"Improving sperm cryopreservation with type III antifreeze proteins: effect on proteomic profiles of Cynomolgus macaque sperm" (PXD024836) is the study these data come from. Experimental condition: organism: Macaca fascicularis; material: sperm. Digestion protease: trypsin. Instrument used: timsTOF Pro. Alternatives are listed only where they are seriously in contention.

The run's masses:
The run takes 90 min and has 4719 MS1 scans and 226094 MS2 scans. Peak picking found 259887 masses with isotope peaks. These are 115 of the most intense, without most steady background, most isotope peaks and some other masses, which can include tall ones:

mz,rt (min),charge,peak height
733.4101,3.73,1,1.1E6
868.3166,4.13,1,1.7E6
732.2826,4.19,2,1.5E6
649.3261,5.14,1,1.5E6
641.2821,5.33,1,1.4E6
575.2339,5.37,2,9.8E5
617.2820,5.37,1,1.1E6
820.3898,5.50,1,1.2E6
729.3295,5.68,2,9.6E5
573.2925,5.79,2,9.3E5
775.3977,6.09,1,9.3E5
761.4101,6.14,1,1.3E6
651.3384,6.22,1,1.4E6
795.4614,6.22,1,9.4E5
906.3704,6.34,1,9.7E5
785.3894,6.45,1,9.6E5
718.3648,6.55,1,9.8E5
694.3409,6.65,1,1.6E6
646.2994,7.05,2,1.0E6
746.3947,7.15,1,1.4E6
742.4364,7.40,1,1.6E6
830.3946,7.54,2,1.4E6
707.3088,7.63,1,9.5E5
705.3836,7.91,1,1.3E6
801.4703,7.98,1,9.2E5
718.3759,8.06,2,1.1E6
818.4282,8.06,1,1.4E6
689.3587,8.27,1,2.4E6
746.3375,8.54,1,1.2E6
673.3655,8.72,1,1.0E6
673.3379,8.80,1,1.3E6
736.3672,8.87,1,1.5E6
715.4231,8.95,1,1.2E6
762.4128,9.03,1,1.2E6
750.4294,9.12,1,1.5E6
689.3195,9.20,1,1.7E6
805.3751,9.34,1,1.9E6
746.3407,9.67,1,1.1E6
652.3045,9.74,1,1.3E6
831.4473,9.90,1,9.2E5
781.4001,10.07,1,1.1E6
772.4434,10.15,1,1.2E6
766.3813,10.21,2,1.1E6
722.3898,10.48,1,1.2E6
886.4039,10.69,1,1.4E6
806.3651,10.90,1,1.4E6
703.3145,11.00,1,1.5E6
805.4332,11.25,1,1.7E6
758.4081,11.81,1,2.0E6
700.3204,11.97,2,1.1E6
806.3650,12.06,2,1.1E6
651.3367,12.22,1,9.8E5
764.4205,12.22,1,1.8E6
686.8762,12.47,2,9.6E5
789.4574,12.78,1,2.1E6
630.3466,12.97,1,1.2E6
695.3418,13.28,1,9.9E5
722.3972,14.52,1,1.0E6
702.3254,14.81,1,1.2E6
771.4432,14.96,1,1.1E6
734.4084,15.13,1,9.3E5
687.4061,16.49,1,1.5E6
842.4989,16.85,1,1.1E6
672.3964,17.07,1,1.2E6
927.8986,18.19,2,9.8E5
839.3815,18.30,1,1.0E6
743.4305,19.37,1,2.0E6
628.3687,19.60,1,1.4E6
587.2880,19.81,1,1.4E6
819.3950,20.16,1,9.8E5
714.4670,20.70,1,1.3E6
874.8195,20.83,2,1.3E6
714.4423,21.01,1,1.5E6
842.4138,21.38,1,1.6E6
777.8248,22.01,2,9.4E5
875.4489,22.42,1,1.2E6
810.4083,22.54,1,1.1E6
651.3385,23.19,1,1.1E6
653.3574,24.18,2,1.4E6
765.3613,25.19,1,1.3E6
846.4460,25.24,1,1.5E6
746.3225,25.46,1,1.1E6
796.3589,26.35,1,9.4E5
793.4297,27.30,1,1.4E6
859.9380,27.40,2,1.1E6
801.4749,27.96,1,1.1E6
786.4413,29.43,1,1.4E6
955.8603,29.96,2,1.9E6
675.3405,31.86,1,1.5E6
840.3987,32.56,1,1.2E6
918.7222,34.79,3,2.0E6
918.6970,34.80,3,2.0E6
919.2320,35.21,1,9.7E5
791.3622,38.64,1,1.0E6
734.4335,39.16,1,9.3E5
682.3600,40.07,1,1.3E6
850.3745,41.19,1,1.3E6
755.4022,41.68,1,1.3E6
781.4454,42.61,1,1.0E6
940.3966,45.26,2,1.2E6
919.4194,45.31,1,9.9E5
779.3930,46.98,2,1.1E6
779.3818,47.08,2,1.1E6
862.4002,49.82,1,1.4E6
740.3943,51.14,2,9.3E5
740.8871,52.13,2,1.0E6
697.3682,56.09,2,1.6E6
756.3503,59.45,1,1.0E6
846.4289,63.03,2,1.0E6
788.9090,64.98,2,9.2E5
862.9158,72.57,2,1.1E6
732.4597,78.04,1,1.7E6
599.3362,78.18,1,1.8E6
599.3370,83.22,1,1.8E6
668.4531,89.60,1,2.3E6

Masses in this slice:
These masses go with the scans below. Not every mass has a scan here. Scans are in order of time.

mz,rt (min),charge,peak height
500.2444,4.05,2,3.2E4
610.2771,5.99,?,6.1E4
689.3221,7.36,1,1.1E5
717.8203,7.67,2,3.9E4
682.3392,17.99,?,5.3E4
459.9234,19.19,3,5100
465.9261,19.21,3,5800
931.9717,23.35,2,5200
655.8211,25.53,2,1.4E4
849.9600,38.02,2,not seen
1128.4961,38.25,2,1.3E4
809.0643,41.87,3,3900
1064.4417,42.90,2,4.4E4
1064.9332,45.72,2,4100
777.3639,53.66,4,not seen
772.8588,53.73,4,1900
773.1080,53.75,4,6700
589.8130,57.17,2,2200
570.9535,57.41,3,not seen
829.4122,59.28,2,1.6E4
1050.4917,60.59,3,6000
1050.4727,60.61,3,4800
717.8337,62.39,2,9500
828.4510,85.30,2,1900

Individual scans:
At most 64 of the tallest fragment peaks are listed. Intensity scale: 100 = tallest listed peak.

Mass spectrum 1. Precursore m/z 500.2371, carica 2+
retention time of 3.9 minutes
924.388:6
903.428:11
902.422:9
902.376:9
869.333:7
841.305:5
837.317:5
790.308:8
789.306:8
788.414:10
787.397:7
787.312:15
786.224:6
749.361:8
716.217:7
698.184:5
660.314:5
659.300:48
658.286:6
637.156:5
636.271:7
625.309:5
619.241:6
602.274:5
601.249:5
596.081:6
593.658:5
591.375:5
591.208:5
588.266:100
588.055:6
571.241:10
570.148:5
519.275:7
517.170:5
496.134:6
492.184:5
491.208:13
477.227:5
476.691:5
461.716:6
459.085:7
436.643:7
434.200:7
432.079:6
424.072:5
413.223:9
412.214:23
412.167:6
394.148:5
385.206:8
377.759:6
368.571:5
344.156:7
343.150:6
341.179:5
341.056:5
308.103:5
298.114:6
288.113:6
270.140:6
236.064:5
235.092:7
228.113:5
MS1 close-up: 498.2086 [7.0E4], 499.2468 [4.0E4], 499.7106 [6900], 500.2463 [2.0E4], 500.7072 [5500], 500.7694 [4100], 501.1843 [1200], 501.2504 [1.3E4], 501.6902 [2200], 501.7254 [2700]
Peak assignments: 341.179 (b3); 412.214 (b4); 571.241 (y6-NH3); 588.266 (y6); 659.300 (y7); 787.397 (y8); 902.422 (y9)
Leading candidate: PDKAPGSGDR
Confidence: fairly confident
Runners-up: -

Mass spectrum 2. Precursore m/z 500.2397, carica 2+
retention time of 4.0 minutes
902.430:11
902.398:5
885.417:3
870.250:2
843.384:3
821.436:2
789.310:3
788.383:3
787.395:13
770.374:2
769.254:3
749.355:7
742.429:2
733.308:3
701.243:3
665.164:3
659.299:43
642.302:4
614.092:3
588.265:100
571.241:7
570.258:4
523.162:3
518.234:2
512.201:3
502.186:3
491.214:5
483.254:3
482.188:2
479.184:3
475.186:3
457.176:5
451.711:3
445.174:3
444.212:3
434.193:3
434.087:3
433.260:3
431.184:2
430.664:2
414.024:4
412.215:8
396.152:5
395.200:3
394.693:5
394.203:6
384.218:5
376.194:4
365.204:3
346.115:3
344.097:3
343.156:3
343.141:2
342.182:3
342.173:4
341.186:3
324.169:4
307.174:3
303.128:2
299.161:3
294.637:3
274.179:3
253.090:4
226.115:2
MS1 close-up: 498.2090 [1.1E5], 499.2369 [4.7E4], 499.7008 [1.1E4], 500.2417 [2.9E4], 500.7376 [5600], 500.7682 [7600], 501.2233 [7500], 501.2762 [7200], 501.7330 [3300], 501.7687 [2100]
Same precursor as scan 1 and at about the same time. The peaks in common include that scan's b4, y6, y7, y8 and y9.
Peak assignments: 226.115 (APG internal); 294.637 (y6++); 384.218 (a4); 394.203 (y8++); 412.215 (b4); 434.193 (y4); 451.711 (y9++); 491.214 (y5); 570.258 (y6-H2O); 571.241 (y6-NH3); 588.265 (y6); 659.299 (y7); 770.374 (y8-NH3); 787.395 (y8); 902.430 (y9)
Leading candidate: PDKAPGSGDR
Confidence: confident
Runners-up: -

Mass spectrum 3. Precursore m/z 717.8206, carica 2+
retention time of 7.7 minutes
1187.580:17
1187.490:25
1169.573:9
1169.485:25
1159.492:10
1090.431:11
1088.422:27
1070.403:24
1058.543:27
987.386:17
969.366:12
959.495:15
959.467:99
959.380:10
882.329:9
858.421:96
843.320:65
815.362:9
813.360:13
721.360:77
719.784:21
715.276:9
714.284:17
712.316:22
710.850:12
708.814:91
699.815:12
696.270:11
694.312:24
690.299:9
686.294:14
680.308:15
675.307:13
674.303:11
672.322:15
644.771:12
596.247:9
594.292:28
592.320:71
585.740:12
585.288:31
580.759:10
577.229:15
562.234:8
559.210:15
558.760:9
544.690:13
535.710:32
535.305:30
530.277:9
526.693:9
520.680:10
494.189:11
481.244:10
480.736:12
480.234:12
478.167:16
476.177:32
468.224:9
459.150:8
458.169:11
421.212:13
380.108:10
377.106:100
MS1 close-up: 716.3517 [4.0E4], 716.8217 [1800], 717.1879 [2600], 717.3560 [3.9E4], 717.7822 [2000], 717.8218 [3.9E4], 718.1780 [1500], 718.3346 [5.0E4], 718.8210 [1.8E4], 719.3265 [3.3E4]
Peak assignments: 377.106 (b3); 458.169 (b4-H2O); 476.177 (b4); 480.234 (y9++); 480.736 (y9++ M+1); 494.189 (b9++); 535.305 (y5); 535.710 (b10-H2O++); 559.210 (b5-H2O); 577.229 (b5); 585.288 (y11-H2O++); 592.320 (y6); 594.292 (y11++); 644.771 (b12++); 674.303 (y12++); 696.270 (b6-H2O); 708.814 (prec-H2O++); 714.284 (b6); 721.360 (y7); 843.320 (b7); 858.421 (y8); 882.329 (b8-H2O); 959.380 (a9); 959.467 (y9); 969.366 (b9-H2O); 987.386 (b9); 1058.543 (y10); 1070.403 (b10-H2O); 1088.422 (b10); 1159.492 (a11); 1169.485 (b11-H2O); 1169.573 (y11-H2O); 1187.490 (b11); 1187.580 (y11)
Leading candidate: SC(cam)EVTHEGSTVTK
Confidence: confident
Runners-up: -

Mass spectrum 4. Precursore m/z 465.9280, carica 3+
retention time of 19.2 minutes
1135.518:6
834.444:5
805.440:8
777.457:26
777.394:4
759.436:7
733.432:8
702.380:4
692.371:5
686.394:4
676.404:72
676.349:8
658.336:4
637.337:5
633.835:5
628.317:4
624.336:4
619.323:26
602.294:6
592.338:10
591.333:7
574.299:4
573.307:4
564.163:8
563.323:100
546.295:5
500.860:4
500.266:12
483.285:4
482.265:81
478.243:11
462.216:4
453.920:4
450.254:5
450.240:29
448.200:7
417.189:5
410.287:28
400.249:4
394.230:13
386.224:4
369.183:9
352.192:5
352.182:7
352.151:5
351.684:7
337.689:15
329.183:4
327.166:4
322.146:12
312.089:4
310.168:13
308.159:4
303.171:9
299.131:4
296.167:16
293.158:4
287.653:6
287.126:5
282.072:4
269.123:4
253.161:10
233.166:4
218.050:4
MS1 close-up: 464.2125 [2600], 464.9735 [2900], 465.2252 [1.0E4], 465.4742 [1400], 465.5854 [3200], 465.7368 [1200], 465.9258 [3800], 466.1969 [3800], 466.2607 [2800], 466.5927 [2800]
Peak assignments: 253.161 (b2-NH3); 303.171 (y2); 310.168 (b5++); 351.684 (b6-H2O++); 352.192 (HTL internal); 369.183 (RPD internal); 450.240 (y3); 482.265 (b4); 546.295 (y4-NH3); 563.323 (y4); 591.333 (a5); 602.294 (b5-NH3); 619.323 (b5); 676.404 (y5); 759.436 (y6-H2O); 777.457 (y6)
Leading candidate: IRPDHTLLFQR
Confidence: confident
Runners-up: -

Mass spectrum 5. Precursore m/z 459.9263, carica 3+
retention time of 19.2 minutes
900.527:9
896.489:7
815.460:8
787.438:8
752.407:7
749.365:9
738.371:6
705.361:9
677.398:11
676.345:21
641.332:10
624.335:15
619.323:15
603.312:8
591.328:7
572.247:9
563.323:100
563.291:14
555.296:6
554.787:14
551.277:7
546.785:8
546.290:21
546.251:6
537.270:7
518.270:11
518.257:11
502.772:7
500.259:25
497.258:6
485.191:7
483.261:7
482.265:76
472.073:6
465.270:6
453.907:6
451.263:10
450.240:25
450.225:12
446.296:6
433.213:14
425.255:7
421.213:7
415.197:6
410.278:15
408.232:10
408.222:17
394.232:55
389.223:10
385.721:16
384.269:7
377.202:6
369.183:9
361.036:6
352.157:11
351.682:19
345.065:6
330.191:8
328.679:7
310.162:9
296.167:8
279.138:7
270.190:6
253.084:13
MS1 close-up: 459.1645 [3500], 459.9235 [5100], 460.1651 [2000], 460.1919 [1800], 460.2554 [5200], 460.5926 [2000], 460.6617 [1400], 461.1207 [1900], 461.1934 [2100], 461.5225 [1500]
Relative to scan 4, the neutral mass is about 18.01 Da lighter. Shared peaks include scan 4's b4, b5, b5++, y3 and y4.
Peak assignments: 270.190 (b2); 310.162 (b5++); 330.191 (y5-NH3++); 351.682 (b6++); 369.183 (RPD internal); 408.222 (b7++); 433.213 (y3-NH3); 450.240 (y3); 482.265 (b4); 497.258 (y8-H2O++); 546.290 (y4-NH3); 554.787 (y9++); 563.323 (y4); 591.328 (a5); 619.323 (b5); 624.335 (y10-NH3++); 896.489 (y7)
Leading candidate: IRPDHT(-h2o)LLFQR
Confidence: fairly confident
Runners-up: -

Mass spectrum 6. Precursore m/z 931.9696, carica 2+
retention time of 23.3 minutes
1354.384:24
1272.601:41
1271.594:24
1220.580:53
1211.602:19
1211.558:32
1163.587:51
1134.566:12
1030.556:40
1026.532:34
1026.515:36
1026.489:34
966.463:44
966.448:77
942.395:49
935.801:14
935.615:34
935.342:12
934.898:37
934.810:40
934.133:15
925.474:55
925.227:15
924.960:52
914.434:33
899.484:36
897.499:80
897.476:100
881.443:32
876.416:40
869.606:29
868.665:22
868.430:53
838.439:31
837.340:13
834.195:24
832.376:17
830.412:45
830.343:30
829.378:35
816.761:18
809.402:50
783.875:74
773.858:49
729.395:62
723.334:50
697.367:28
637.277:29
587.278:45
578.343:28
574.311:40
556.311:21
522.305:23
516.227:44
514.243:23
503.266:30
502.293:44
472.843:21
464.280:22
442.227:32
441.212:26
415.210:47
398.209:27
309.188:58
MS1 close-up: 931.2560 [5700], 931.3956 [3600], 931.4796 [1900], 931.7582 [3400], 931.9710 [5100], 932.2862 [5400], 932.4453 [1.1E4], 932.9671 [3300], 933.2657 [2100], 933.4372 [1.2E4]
Peak assignments: 464.280 (y4); 556.311 (b7); 729.395 (y7); 830.412 (b18++); 897.499 (y9); 966.463 (b11); 1026.532 (y10); 1134.566 (b13); 1163.587 (y11); 1271.594 (b14)
Leading candidate: ALLSGGGSGHEPAHAGFIGK
Confidence: leaning
Runners-up: -

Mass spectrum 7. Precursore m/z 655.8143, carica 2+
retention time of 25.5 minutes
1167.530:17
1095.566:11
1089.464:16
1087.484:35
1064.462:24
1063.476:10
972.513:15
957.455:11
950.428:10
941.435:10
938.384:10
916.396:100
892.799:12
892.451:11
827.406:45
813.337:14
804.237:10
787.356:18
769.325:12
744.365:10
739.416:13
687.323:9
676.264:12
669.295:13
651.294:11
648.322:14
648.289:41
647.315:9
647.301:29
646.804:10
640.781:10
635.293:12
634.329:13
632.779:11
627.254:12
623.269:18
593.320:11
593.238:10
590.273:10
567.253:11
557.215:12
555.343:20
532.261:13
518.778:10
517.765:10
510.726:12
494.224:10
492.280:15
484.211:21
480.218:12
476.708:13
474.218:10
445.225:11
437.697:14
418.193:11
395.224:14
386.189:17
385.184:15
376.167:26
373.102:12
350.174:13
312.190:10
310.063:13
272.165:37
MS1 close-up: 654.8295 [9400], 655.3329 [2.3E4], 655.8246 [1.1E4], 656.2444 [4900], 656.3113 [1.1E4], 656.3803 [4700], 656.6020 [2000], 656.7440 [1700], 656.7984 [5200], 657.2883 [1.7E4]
Peak assignments: no ion series assigned
Leading candidate: unidentified

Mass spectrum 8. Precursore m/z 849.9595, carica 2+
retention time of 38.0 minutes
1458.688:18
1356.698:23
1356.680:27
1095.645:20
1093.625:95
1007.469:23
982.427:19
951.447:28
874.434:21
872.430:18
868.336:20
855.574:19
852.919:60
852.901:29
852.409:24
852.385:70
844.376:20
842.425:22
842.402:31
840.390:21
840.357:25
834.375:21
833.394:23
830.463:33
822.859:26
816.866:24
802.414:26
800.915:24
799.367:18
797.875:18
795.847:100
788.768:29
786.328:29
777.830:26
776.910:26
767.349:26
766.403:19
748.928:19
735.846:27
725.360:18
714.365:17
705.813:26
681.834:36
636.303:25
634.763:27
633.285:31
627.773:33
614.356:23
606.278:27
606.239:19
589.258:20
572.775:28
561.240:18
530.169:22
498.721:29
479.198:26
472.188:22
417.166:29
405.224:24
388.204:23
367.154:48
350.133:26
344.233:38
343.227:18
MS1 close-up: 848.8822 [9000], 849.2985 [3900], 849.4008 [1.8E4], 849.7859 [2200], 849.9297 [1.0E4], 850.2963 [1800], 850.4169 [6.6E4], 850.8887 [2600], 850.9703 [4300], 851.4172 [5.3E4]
Peak assignments: 343.227 (y3); 350.133 (b3); 572.775 (b10++); 589.258 (b5-NH3); 606.278 (b5); 748.928 (y13++); 776.910 (b14++); 1093.625 (y10); 1356.698 (b12)
Leading candidate: SDFQKPAC(cam)PLVLPVK
Confidence: fairly confident
Runners-up: -

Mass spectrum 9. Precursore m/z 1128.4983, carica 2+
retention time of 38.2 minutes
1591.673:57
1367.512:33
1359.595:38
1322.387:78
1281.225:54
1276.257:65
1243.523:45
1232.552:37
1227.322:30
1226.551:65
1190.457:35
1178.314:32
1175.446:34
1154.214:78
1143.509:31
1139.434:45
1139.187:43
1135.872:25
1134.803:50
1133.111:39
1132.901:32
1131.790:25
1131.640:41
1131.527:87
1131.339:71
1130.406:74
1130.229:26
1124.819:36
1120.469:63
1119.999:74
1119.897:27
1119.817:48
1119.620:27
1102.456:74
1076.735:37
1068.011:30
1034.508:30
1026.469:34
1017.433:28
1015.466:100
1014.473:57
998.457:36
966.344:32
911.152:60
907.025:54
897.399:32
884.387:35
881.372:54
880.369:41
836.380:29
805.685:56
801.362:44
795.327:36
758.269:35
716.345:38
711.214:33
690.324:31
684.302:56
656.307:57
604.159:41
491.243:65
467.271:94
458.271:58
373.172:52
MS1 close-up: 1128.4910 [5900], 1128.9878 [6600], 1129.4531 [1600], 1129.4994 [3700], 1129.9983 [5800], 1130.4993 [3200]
Peak assignments: 373.172 (y3-NH3); 491.243 (y4); 656.307 (a6); 684.302 (b6); 716.345 (y6); 880.369 (b8-NH3); 897.399 (b8); 998.457 (a9); 1014.473 (y9); 1015.466 (y18++); 1026.469 (b9); 1119.999 (prec-NH3++); 1143.509 (y10); 1359.595 (y12)
Leading candidate: PEC(cam)SPLNVESEPNSPQTQDK
Confidence: fairly confident
Runners-up: -

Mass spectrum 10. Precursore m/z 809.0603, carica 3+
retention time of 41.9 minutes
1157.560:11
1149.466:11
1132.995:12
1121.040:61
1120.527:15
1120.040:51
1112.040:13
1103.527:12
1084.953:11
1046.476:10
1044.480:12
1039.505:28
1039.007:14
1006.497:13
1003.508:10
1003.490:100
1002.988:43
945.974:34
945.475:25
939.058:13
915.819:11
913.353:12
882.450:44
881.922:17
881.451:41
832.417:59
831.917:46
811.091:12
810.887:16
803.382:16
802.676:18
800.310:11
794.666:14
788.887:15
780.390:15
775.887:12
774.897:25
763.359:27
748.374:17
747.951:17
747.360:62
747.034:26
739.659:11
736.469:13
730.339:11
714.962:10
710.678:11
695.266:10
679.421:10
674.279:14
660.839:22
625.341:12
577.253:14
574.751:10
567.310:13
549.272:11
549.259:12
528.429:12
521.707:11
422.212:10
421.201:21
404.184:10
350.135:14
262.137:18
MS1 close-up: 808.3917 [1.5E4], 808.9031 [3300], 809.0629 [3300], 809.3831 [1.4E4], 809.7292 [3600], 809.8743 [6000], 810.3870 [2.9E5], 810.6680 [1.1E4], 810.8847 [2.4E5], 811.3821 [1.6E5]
Peak assignments: 421.201 (b4); 660.839 (y10++); 747.034 (y18+++); 763.359 (b7); 774.897 (y12++); 803.382 (prec-NH3+++); 831.917 (y13++); 832.417 (y13++ M+1); 881.451 (y14++); 945.475 (y15++); 945.974 (y15++ M+1); 1002.988 (y16++); 1003.490 (y16++ M+1); 1120.040 (y18++)
Leading candidate: SVYADQVNIDYLM(ox)NRPQNLR
Confidence: fairly confident
Runners-up: -

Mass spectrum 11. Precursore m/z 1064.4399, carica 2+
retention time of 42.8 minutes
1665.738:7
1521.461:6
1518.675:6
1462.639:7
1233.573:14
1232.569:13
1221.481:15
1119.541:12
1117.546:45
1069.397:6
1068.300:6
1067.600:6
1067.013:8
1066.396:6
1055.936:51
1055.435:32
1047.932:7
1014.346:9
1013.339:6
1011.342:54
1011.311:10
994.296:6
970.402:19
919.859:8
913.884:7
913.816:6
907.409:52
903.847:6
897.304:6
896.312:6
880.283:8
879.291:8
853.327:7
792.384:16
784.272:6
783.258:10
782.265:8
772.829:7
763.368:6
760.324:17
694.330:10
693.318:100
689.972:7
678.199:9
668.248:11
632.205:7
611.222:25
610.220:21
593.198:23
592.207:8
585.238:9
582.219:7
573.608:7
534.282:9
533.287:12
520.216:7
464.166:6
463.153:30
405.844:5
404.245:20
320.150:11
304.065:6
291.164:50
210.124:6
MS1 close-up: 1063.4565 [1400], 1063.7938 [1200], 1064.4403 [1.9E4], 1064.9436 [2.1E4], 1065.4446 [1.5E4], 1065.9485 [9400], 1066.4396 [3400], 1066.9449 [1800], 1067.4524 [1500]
Peak assignments: 291.164 (y3); 404.245 (y4); 463.153 (b4); 533.287 (y5); 592.207 (b5-H2O); 593.198 (b5-NH3); 610.220 (b5); 693.318 (y6); 782.265 (b7); 792.384 (y7); 879.291 (b8-NH3); 896.312 (b8); 907.409 (y8); 970.402 (y17++); 1011.342 (b9); 1055.435 (prec-H2O++); 1055.936 (prec-NH3++); 1117.546 (y10); 1221.481 (b11); 1232.569 (y11); 1233.573 (y11 M+1); 1518.675 (y14); 1665.738 (y15)
Leading candidate: STNC(cam)FGDNDPIDVC(cam)EIGSK
Confidence: confident
Runners-up: -

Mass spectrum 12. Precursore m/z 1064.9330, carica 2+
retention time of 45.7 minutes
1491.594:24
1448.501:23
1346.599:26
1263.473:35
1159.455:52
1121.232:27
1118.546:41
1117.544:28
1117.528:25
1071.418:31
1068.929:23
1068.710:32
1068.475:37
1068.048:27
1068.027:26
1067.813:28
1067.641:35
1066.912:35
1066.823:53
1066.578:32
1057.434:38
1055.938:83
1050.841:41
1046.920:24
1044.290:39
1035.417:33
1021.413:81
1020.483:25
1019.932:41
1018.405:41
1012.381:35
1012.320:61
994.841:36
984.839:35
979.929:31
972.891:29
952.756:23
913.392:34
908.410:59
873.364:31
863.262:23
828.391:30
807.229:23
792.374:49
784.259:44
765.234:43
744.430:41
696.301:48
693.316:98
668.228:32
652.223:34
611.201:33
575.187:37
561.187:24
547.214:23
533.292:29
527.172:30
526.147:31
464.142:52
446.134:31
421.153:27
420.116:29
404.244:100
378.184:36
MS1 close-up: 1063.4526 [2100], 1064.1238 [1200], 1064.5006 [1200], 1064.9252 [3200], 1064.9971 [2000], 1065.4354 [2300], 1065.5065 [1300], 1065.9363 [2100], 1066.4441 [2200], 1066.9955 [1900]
Relative to scan 11, this peptide measures about 0.99 Da heavier. Recurring here: scan 11's y4, y5, y6, y7 and y10. Shifted by that mass: scan 11's b4 to 464.142, b5 to 611.201, b9 to 1012.320.
Peak assignments: 404.244 (y4); 446.134 (b4-H2O); 464.142 (b4); 533.292 (y5); 611.201 (b5); 668.228 (b6); 693.316 (y6); 765.234 (b7-H2O); 792.374 (y7); 913.392 (y16++); 1012.320 (b9); 1020.483 (y9); 1021.413 (y18++); 1055.938 (prec-H2O++); 1117.544 (y10); 1346.599 (y12)
Leading candidate: STN(deam)C(cam)FGDNDPIDVC(cam)EIGSK
Confidence: confident
Runners-up: -

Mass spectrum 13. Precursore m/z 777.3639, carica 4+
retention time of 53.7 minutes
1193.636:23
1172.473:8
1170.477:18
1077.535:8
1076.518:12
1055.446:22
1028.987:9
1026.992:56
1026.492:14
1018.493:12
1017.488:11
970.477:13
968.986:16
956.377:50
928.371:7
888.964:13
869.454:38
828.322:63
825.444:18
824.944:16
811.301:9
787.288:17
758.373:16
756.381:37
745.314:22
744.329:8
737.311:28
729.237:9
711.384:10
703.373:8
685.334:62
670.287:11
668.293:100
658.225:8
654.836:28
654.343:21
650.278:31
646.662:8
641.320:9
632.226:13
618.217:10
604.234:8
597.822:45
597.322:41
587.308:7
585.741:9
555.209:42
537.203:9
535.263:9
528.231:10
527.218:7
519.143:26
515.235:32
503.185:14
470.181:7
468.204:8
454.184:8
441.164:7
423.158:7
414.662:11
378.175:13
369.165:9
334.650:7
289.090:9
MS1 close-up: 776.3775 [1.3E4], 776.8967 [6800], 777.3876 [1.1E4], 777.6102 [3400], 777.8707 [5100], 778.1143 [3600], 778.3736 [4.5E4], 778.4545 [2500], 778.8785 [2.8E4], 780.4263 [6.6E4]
Peak assignments: 334.650 (b6++); 378.175 (y3); 414.662 (b7++); 423.158 (b4-H2O); 441.164 (b4); 470.181 (b8-NH3++); 503.185 (C(cam)QVD internal); 515.235 (y4); 519.143 (DC(cam)QD internal); 527.218 (a5); 528.231 (b9++); 537.203 (b5-H2O); 555.209 (b5); 585.741 (b10++); 597.322 (y11++); 597.822 (y11++ M+1); 650.278 (b6-H2O); 654.343 (y12++); 668.293 (b6); 685.334 (y6); 756.381 (y7); 787.288 (b13++); 811.301 (b7-NH3); 824.944 (y15++); 825.444 (y15++ M+1); 828.322 (b7); 869.454 (y8); 888.964 (y16++); 956.377 (b8); 968.986 (y17++); 1017.488 (y18-H2O++); 1026.492 (y18++); 1055.446 (b9); 1170.477 (b10); 1193.636 (y11)
Leading candidate: SHSENLC(cam)QVDC(cam)QDLLNPNLLAGIHC(cam)AK
Confidence: confident
Runners-up: -

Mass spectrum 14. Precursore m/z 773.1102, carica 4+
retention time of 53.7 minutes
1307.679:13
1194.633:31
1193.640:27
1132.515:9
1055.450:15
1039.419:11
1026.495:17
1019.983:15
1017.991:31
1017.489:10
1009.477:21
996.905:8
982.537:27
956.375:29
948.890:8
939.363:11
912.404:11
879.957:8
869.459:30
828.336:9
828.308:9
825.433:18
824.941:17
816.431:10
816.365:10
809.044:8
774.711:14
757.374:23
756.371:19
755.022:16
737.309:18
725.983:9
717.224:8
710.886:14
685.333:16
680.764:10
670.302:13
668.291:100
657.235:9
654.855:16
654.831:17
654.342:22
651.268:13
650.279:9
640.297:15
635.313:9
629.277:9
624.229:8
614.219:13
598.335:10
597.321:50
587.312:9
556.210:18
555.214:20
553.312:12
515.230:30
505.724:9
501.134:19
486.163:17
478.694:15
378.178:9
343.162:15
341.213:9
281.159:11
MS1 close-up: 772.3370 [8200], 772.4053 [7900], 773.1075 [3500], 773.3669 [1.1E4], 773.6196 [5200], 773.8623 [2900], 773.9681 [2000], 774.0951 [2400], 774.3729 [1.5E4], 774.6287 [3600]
Peak assignments: no ion series assigned
Leading candidate: unassigned

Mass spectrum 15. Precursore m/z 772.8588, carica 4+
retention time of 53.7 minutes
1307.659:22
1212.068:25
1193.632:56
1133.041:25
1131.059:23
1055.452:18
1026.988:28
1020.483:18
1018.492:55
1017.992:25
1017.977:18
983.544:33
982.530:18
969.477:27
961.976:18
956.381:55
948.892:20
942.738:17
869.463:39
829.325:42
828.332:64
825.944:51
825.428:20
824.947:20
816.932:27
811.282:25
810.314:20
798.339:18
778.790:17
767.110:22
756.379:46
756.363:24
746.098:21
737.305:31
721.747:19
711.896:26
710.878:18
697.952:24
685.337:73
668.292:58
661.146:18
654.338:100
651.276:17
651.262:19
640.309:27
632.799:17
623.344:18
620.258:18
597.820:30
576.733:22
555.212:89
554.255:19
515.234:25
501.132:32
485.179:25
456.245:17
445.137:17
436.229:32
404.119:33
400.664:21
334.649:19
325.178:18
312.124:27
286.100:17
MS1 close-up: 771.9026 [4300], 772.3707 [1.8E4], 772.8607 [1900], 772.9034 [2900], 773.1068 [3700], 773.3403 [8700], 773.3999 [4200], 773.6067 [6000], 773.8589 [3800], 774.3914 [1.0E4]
Relative to scan 13, the neutral mass is about 18.02 Da lighter. The peaks in common include that scan's b9, y4, y6, y7, y8, y11, y12++ and y15++. Moved by the same mass, divided by the ion's charge: that scan's b10++ to 576.733.
Peak assignments: 312.124 (b3); 334.649 (b6++); 404.119 (C(cam)QD internal); 485.179 (C(cam)QVD(-h2o) internal); 501.132 (D(-h2o)C(cam)QD internal); 515.234 (y4); 555.212 (b5); 576.733 (b10++); 651.276 (b6-NH3); 654.338 (y12++); 668.292 (b6); 685.337 (y6); 710.878 (y13++); 756.379 (y7); 810.314 (b7-H2O); 811.282 (b7-NH3); 824.947 (y15++); 828.332 (b7); 869.463 (y8); 956.381 (b8); 982.530 (y9); 1055.452 (b9); 1131.059 (y20++); 1193.632 (y11); 1307.659 (y12)
Leading candidate: SHSENLC(cam)QVD(-h2o)C(cam)QDLLNPNLLAGIHC(cam)AK
Confidence: leaning
Runners-up: SHSENLC(cam)QVDC(cam)QD(-h2o)LLNPNLLAGIHC(cam)AK, doubtful

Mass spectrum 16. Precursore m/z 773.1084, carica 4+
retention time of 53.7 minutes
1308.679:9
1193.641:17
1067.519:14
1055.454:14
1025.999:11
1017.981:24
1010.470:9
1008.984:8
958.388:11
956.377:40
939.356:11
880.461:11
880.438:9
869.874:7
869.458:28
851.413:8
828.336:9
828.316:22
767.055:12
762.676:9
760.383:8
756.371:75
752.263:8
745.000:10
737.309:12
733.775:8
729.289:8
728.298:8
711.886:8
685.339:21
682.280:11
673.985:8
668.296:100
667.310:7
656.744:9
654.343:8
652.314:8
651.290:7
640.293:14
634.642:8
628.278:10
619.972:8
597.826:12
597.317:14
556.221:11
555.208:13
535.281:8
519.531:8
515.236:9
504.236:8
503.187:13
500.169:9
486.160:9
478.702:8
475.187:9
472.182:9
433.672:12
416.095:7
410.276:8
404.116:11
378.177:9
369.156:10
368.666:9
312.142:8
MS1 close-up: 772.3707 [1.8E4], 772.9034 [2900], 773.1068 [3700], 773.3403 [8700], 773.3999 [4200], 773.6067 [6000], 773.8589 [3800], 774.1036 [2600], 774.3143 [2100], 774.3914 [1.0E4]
Against scan 13, the neutral mass is about 17.02 Da lighter. Shared peaks include that scan's y3, y4, y6, y7, y8, y11, y11++ and y12++. Shifted by that mass, divided by the ion's charge: that scan's y16++ to 880.461, y18++ to 1017.981.
Peak assignments: 378.177 (y3); 478.702 (b8++); 486.160 (VDC(cam)Q(-nh3) internal); 503.187 (C(cam)QVD internal); 515.236 (y4); 555.208 (b5); 597.317 (y11++); 654.343 (y12++); 656.744 (b11-H2O++); 668.296 (b6); 685.339 (y6); 756.371 (y7); 828.336 (b7); 869.458 (y8); 880.461 (y16++); 939.356 (b8-NH3); 956.377 (b8); 1008.984 (y18-H2O++); 1017.981 (y18++); 1055.454 (b9); 1067.519 (y19++); 1193.641 (y11)
Leading candidate: SHSENLC(cam)QVDC(cam)Q(-nh3)DLLNPNLLAGIHC(cam)AK
Confidence: tentative
Runners-up: SHSENLC(cam)QVDC(cam)QDLLN(-nh3)PNLLAGIHC(cam)AK, doubtful

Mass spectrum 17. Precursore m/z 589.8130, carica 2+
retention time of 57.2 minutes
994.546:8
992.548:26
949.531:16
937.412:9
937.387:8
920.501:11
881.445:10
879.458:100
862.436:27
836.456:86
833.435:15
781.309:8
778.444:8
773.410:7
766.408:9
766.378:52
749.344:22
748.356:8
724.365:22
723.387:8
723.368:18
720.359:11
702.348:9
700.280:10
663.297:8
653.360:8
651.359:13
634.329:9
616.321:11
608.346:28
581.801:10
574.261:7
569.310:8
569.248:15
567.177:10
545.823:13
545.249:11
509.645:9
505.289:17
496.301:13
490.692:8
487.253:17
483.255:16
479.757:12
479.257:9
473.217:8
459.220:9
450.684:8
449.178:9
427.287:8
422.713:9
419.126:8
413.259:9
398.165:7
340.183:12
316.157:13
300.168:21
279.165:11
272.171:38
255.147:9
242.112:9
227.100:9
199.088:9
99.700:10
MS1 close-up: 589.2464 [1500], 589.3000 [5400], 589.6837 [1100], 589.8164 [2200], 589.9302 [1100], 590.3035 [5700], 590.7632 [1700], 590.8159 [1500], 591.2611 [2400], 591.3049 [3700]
Peak assignments: 272.171 (a2); 300.168 (b2); 413.259 (b3); 487.253 (y4-NH3); 634.329 (y5-NH3); 651.359 (y5); 749.344 (y6-NH3); 766.378 (y6); 833.435 (b7); 862.436 (y7-NH3); 879.458 (y7); 992.548 (y8)
Leading candidate: WLLDFASK(carb)R
Confidence: fairly confident
Runners-up: -

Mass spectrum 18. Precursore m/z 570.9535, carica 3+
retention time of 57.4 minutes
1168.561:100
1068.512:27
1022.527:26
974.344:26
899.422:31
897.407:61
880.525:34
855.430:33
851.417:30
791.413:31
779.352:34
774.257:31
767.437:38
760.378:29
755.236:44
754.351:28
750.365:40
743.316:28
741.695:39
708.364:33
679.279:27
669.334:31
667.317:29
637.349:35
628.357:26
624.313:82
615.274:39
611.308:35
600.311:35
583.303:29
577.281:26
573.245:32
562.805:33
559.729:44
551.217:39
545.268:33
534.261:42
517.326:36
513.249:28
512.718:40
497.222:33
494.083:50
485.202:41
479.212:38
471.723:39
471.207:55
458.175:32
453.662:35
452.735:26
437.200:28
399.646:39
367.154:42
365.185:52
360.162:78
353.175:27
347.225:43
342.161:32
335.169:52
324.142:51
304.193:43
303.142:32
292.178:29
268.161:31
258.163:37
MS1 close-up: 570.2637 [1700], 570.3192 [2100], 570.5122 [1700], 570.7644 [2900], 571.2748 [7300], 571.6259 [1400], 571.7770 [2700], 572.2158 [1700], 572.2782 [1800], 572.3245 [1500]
Peak assignments: 303.142 (y2); 360.162 (y3); 479.212 (y4-H2O); 497.222 (y4); 534.261 (y10++); 667.317 (y6); 897.407 (y8); 1168.561 (y11)
Leading candidate: VWGSITGLTEGLHGFH
Confidence: fairly confident
Runners-up: -

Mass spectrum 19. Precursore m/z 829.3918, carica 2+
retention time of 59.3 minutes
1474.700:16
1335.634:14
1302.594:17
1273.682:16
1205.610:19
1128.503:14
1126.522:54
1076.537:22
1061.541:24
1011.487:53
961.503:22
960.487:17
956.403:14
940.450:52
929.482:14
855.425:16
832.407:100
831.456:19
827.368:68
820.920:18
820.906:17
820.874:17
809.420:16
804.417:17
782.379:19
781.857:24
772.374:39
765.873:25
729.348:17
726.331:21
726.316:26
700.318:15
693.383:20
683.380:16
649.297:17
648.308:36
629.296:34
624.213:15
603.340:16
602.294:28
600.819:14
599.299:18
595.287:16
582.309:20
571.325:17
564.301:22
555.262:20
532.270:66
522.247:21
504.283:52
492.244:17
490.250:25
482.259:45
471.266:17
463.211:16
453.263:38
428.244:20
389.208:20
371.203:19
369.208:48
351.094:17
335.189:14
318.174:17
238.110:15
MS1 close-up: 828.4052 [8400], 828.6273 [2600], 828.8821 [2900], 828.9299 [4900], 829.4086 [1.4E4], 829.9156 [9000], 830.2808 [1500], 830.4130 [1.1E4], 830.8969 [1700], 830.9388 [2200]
Peak assignments: 335.189 (y3); 369.208 (b4); 463.211 (ALYD internal); 482.259 (y4); 532.270 (b5); 700.318 (b7-H2O); 726.331 (y6); 820.874 (prec-NH3++); 827.368 (y7); 940.450 (y8); 1011.487 (y9); 1126.522 (y10)
Leading candidate: PSALYDALTEDFSTK
Confidence: confident
Runners-up: -

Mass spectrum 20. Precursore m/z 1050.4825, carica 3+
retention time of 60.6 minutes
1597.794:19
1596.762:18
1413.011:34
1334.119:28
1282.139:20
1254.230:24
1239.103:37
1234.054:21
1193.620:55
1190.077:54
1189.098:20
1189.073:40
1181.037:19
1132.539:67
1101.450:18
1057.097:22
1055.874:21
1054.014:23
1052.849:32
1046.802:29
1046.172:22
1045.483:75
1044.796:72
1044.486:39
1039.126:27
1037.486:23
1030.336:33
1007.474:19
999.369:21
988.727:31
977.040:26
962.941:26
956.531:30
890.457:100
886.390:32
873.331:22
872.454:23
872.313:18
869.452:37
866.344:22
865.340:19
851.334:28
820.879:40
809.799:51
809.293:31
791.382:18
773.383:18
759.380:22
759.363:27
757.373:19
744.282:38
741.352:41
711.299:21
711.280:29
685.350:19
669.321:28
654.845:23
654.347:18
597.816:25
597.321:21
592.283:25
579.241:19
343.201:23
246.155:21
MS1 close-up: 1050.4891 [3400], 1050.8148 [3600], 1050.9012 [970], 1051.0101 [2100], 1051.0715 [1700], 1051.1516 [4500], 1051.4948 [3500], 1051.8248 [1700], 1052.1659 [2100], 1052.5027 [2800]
Peak assignments: 597.321 (y11++); 654.347 (y12++); 654.845 (y12++ M+1); 685.350 (y6); 711.299 (b6); 865.340 (b14++); 869.452 (y8); 999.369 (b8); 1044.486 (prec-H2O+++); 1044.796 (prec-NH3+++); 1193.620 (y11)
Leading candidate: (carb)-SHSENLC(cam)QVDC(cam)QDLLNPNLLAGIHC(cam)AK
Confidence: doubtful
Runners-up: -

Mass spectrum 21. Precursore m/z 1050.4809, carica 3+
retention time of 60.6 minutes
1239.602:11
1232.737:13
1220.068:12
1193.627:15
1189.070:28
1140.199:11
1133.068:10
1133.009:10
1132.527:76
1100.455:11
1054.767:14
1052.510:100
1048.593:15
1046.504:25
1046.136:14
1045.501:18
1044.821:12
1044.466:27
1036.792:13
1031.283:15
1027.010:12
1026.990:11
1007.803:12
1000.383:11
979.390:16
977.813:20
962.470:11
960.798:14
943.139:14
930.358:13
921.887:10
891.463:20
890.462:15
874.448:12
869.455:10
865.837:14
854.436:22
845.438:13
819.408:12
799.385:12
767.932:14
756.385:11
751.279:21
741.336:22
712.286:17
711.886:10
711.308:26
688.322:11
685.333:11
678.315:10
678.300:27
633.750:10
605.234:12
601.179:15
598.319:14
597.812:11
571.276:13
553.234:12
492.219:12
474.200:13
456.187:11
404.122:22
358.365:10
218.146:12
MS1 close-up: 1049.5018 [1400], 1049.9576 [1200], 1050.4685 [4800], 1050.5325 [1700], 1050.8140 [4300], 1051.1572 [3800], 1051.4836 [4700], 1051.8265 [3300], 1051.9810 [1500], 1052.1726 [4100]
Peak assignments: 218.146 (y2); 685.333 (y6); 711.308 (b6); 751.279 (b12++); 756.385 (y7); 869.455 (y8); 921.887 (b15++); 1044.466 (prec-H2O+++); 1044.821 (prec-NH3+++); 1193.627 (y11); 1220.068 (y21++)
Leading candidate: (carb)-SHSENLC(cam)QVDC(cam)QDLLNPNLLAGIHC(cam)AK
Confidence: doubtful
Runners-up: -

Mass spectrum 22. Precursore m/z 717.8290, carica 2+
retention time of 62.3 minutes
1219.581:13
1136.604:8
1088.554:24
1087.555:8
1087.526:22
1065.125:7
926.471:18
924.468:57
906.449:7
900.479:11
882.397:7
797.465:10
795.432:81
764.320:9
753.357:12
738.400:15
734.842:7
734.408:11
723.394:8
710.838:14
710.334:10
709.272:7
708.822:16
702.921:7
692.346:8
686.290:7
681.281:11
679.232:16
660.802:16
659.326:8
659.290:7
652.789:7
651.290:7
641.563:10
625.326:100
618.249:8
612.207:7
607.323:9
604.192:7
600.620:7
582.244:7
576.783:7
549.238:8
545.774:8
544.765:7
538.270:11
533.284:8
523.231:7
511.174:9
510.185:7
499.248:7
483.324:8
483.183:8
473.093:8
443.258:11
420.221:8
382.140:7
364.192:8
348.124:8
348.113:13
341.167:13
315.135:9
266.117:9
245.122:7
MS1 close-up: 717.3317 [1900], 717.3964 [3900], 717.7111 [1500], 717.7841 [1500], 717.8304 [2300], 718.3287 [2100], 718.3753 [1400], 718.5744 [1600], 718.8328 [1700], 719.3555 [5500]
Peak assignments: 348.124 (b3); 364.192 (y3-NH3); 483.183 (a4); 511.174 (b4); 607.323 (y5-H2O); 625.326 (y5); 679.232 (b6-H2O); 708.822 (prec-H2O++); 738.400 (y6); 795.432 (y7); 906.449 (y8-H2O); 924.468 (y8); 1087.555 (y9)
Leading candidate: TDMYEGLPFFSK
Confidence: fairly confident
Runners-up: -

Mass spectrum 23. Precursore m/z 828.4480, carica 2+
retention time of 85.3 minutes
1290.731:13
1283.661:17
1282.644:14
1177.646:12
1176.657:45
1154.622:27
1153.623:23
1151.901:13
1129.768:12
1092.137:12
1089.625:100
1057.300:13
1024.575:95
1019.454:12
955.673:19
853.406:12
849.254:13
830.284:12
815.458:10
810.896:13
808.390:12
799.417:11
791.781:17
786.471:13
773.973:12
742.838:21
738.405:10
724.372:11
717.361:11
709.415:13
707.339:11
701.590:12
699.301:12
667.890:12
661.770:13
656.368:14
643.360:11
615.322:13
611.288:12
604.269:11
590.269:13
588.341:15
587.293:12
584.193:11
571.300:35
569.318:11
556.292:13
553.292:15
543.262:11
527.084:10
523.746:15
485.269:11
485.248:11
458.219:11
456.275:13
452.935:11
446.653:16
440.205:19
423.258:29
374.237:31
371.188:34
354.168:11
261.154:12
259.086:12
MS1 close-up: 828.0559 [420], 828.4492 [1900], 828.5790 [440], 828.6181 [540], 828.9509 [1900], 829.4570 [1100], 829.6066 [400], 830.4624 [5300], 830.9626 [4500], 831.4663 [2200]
Peak assignments: 374.237 (b3); 423.258 (y3); 485.269 (b4-H2O); 553.292 (y4-NH3); 1024.575 (y8); 1153.623 (y9); 1154.622 (y9 M+1)
Leading candidate: FLLEEPLPFFYLK
Confidence: fairly confident
Runners-up: -

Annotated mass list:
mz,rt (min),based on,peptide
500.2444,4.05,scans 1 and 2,PDKAPGSGDR
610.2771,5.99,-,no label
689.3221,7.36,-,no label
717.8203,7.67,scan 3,SC(cam)EVTHEGSTVTK
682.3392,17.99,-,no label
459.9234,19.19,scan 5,IRPDHT(-h2o)LLFQR
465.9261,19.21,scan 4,IRPDHTLLFQR
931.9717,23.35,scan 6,ALLSGGGSGHEPAHAGFIGK (uncertain)
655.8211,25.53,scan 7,no label
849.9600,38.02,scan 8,SDFQKPAC(cam)PLVLPVK
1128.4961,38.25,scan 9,PEC(cam)SPLNVESEPNSPQTQDK
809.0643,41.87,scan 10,SVYADQVNIDYLM(ox)NRPQNLR
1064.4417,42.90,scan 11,STNC(cam)FGDNDPIDVC(cam)EIGSK
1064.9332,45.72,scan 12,STN(deam)C(cam)FGDNDPIDVC(cam)EIGSK
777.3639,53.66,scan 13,SHSENLC(cam)QVDC(cam)QDLLNPNLLAGIHC(cam)AK
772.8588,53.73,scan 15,SHSENLC(cam)QVD(-h2o)C(cam)QDLLNPNLLAGIHC(cam)AK (site uncertain)
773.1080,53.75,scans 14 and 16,SHSENLC(cam)QVDC(cam)Q(-nh3)DLLNPNLLAGIHC(cam)AK (uncertain)
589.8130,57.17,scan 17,WLLDFASK(carb)R
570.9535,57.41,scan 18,VWGSITGLTEGLHGFH
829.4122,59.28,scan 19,PSALYDALTEDFSTK
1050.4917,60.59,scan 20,(carb)-SHSENLC(cam)QVDC(cam)QDLLNPNLLAGIHC(cam)AK (only a guess)
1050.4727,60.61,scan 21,(carb)-SHSENLC(cam)QVDC(cam)QDLLNPNLLAGIHC(cam)AK (only a guess)
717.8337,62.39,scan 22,TDMYEGLPFFSK
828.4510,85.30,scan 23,FLLEEPLPFFYLK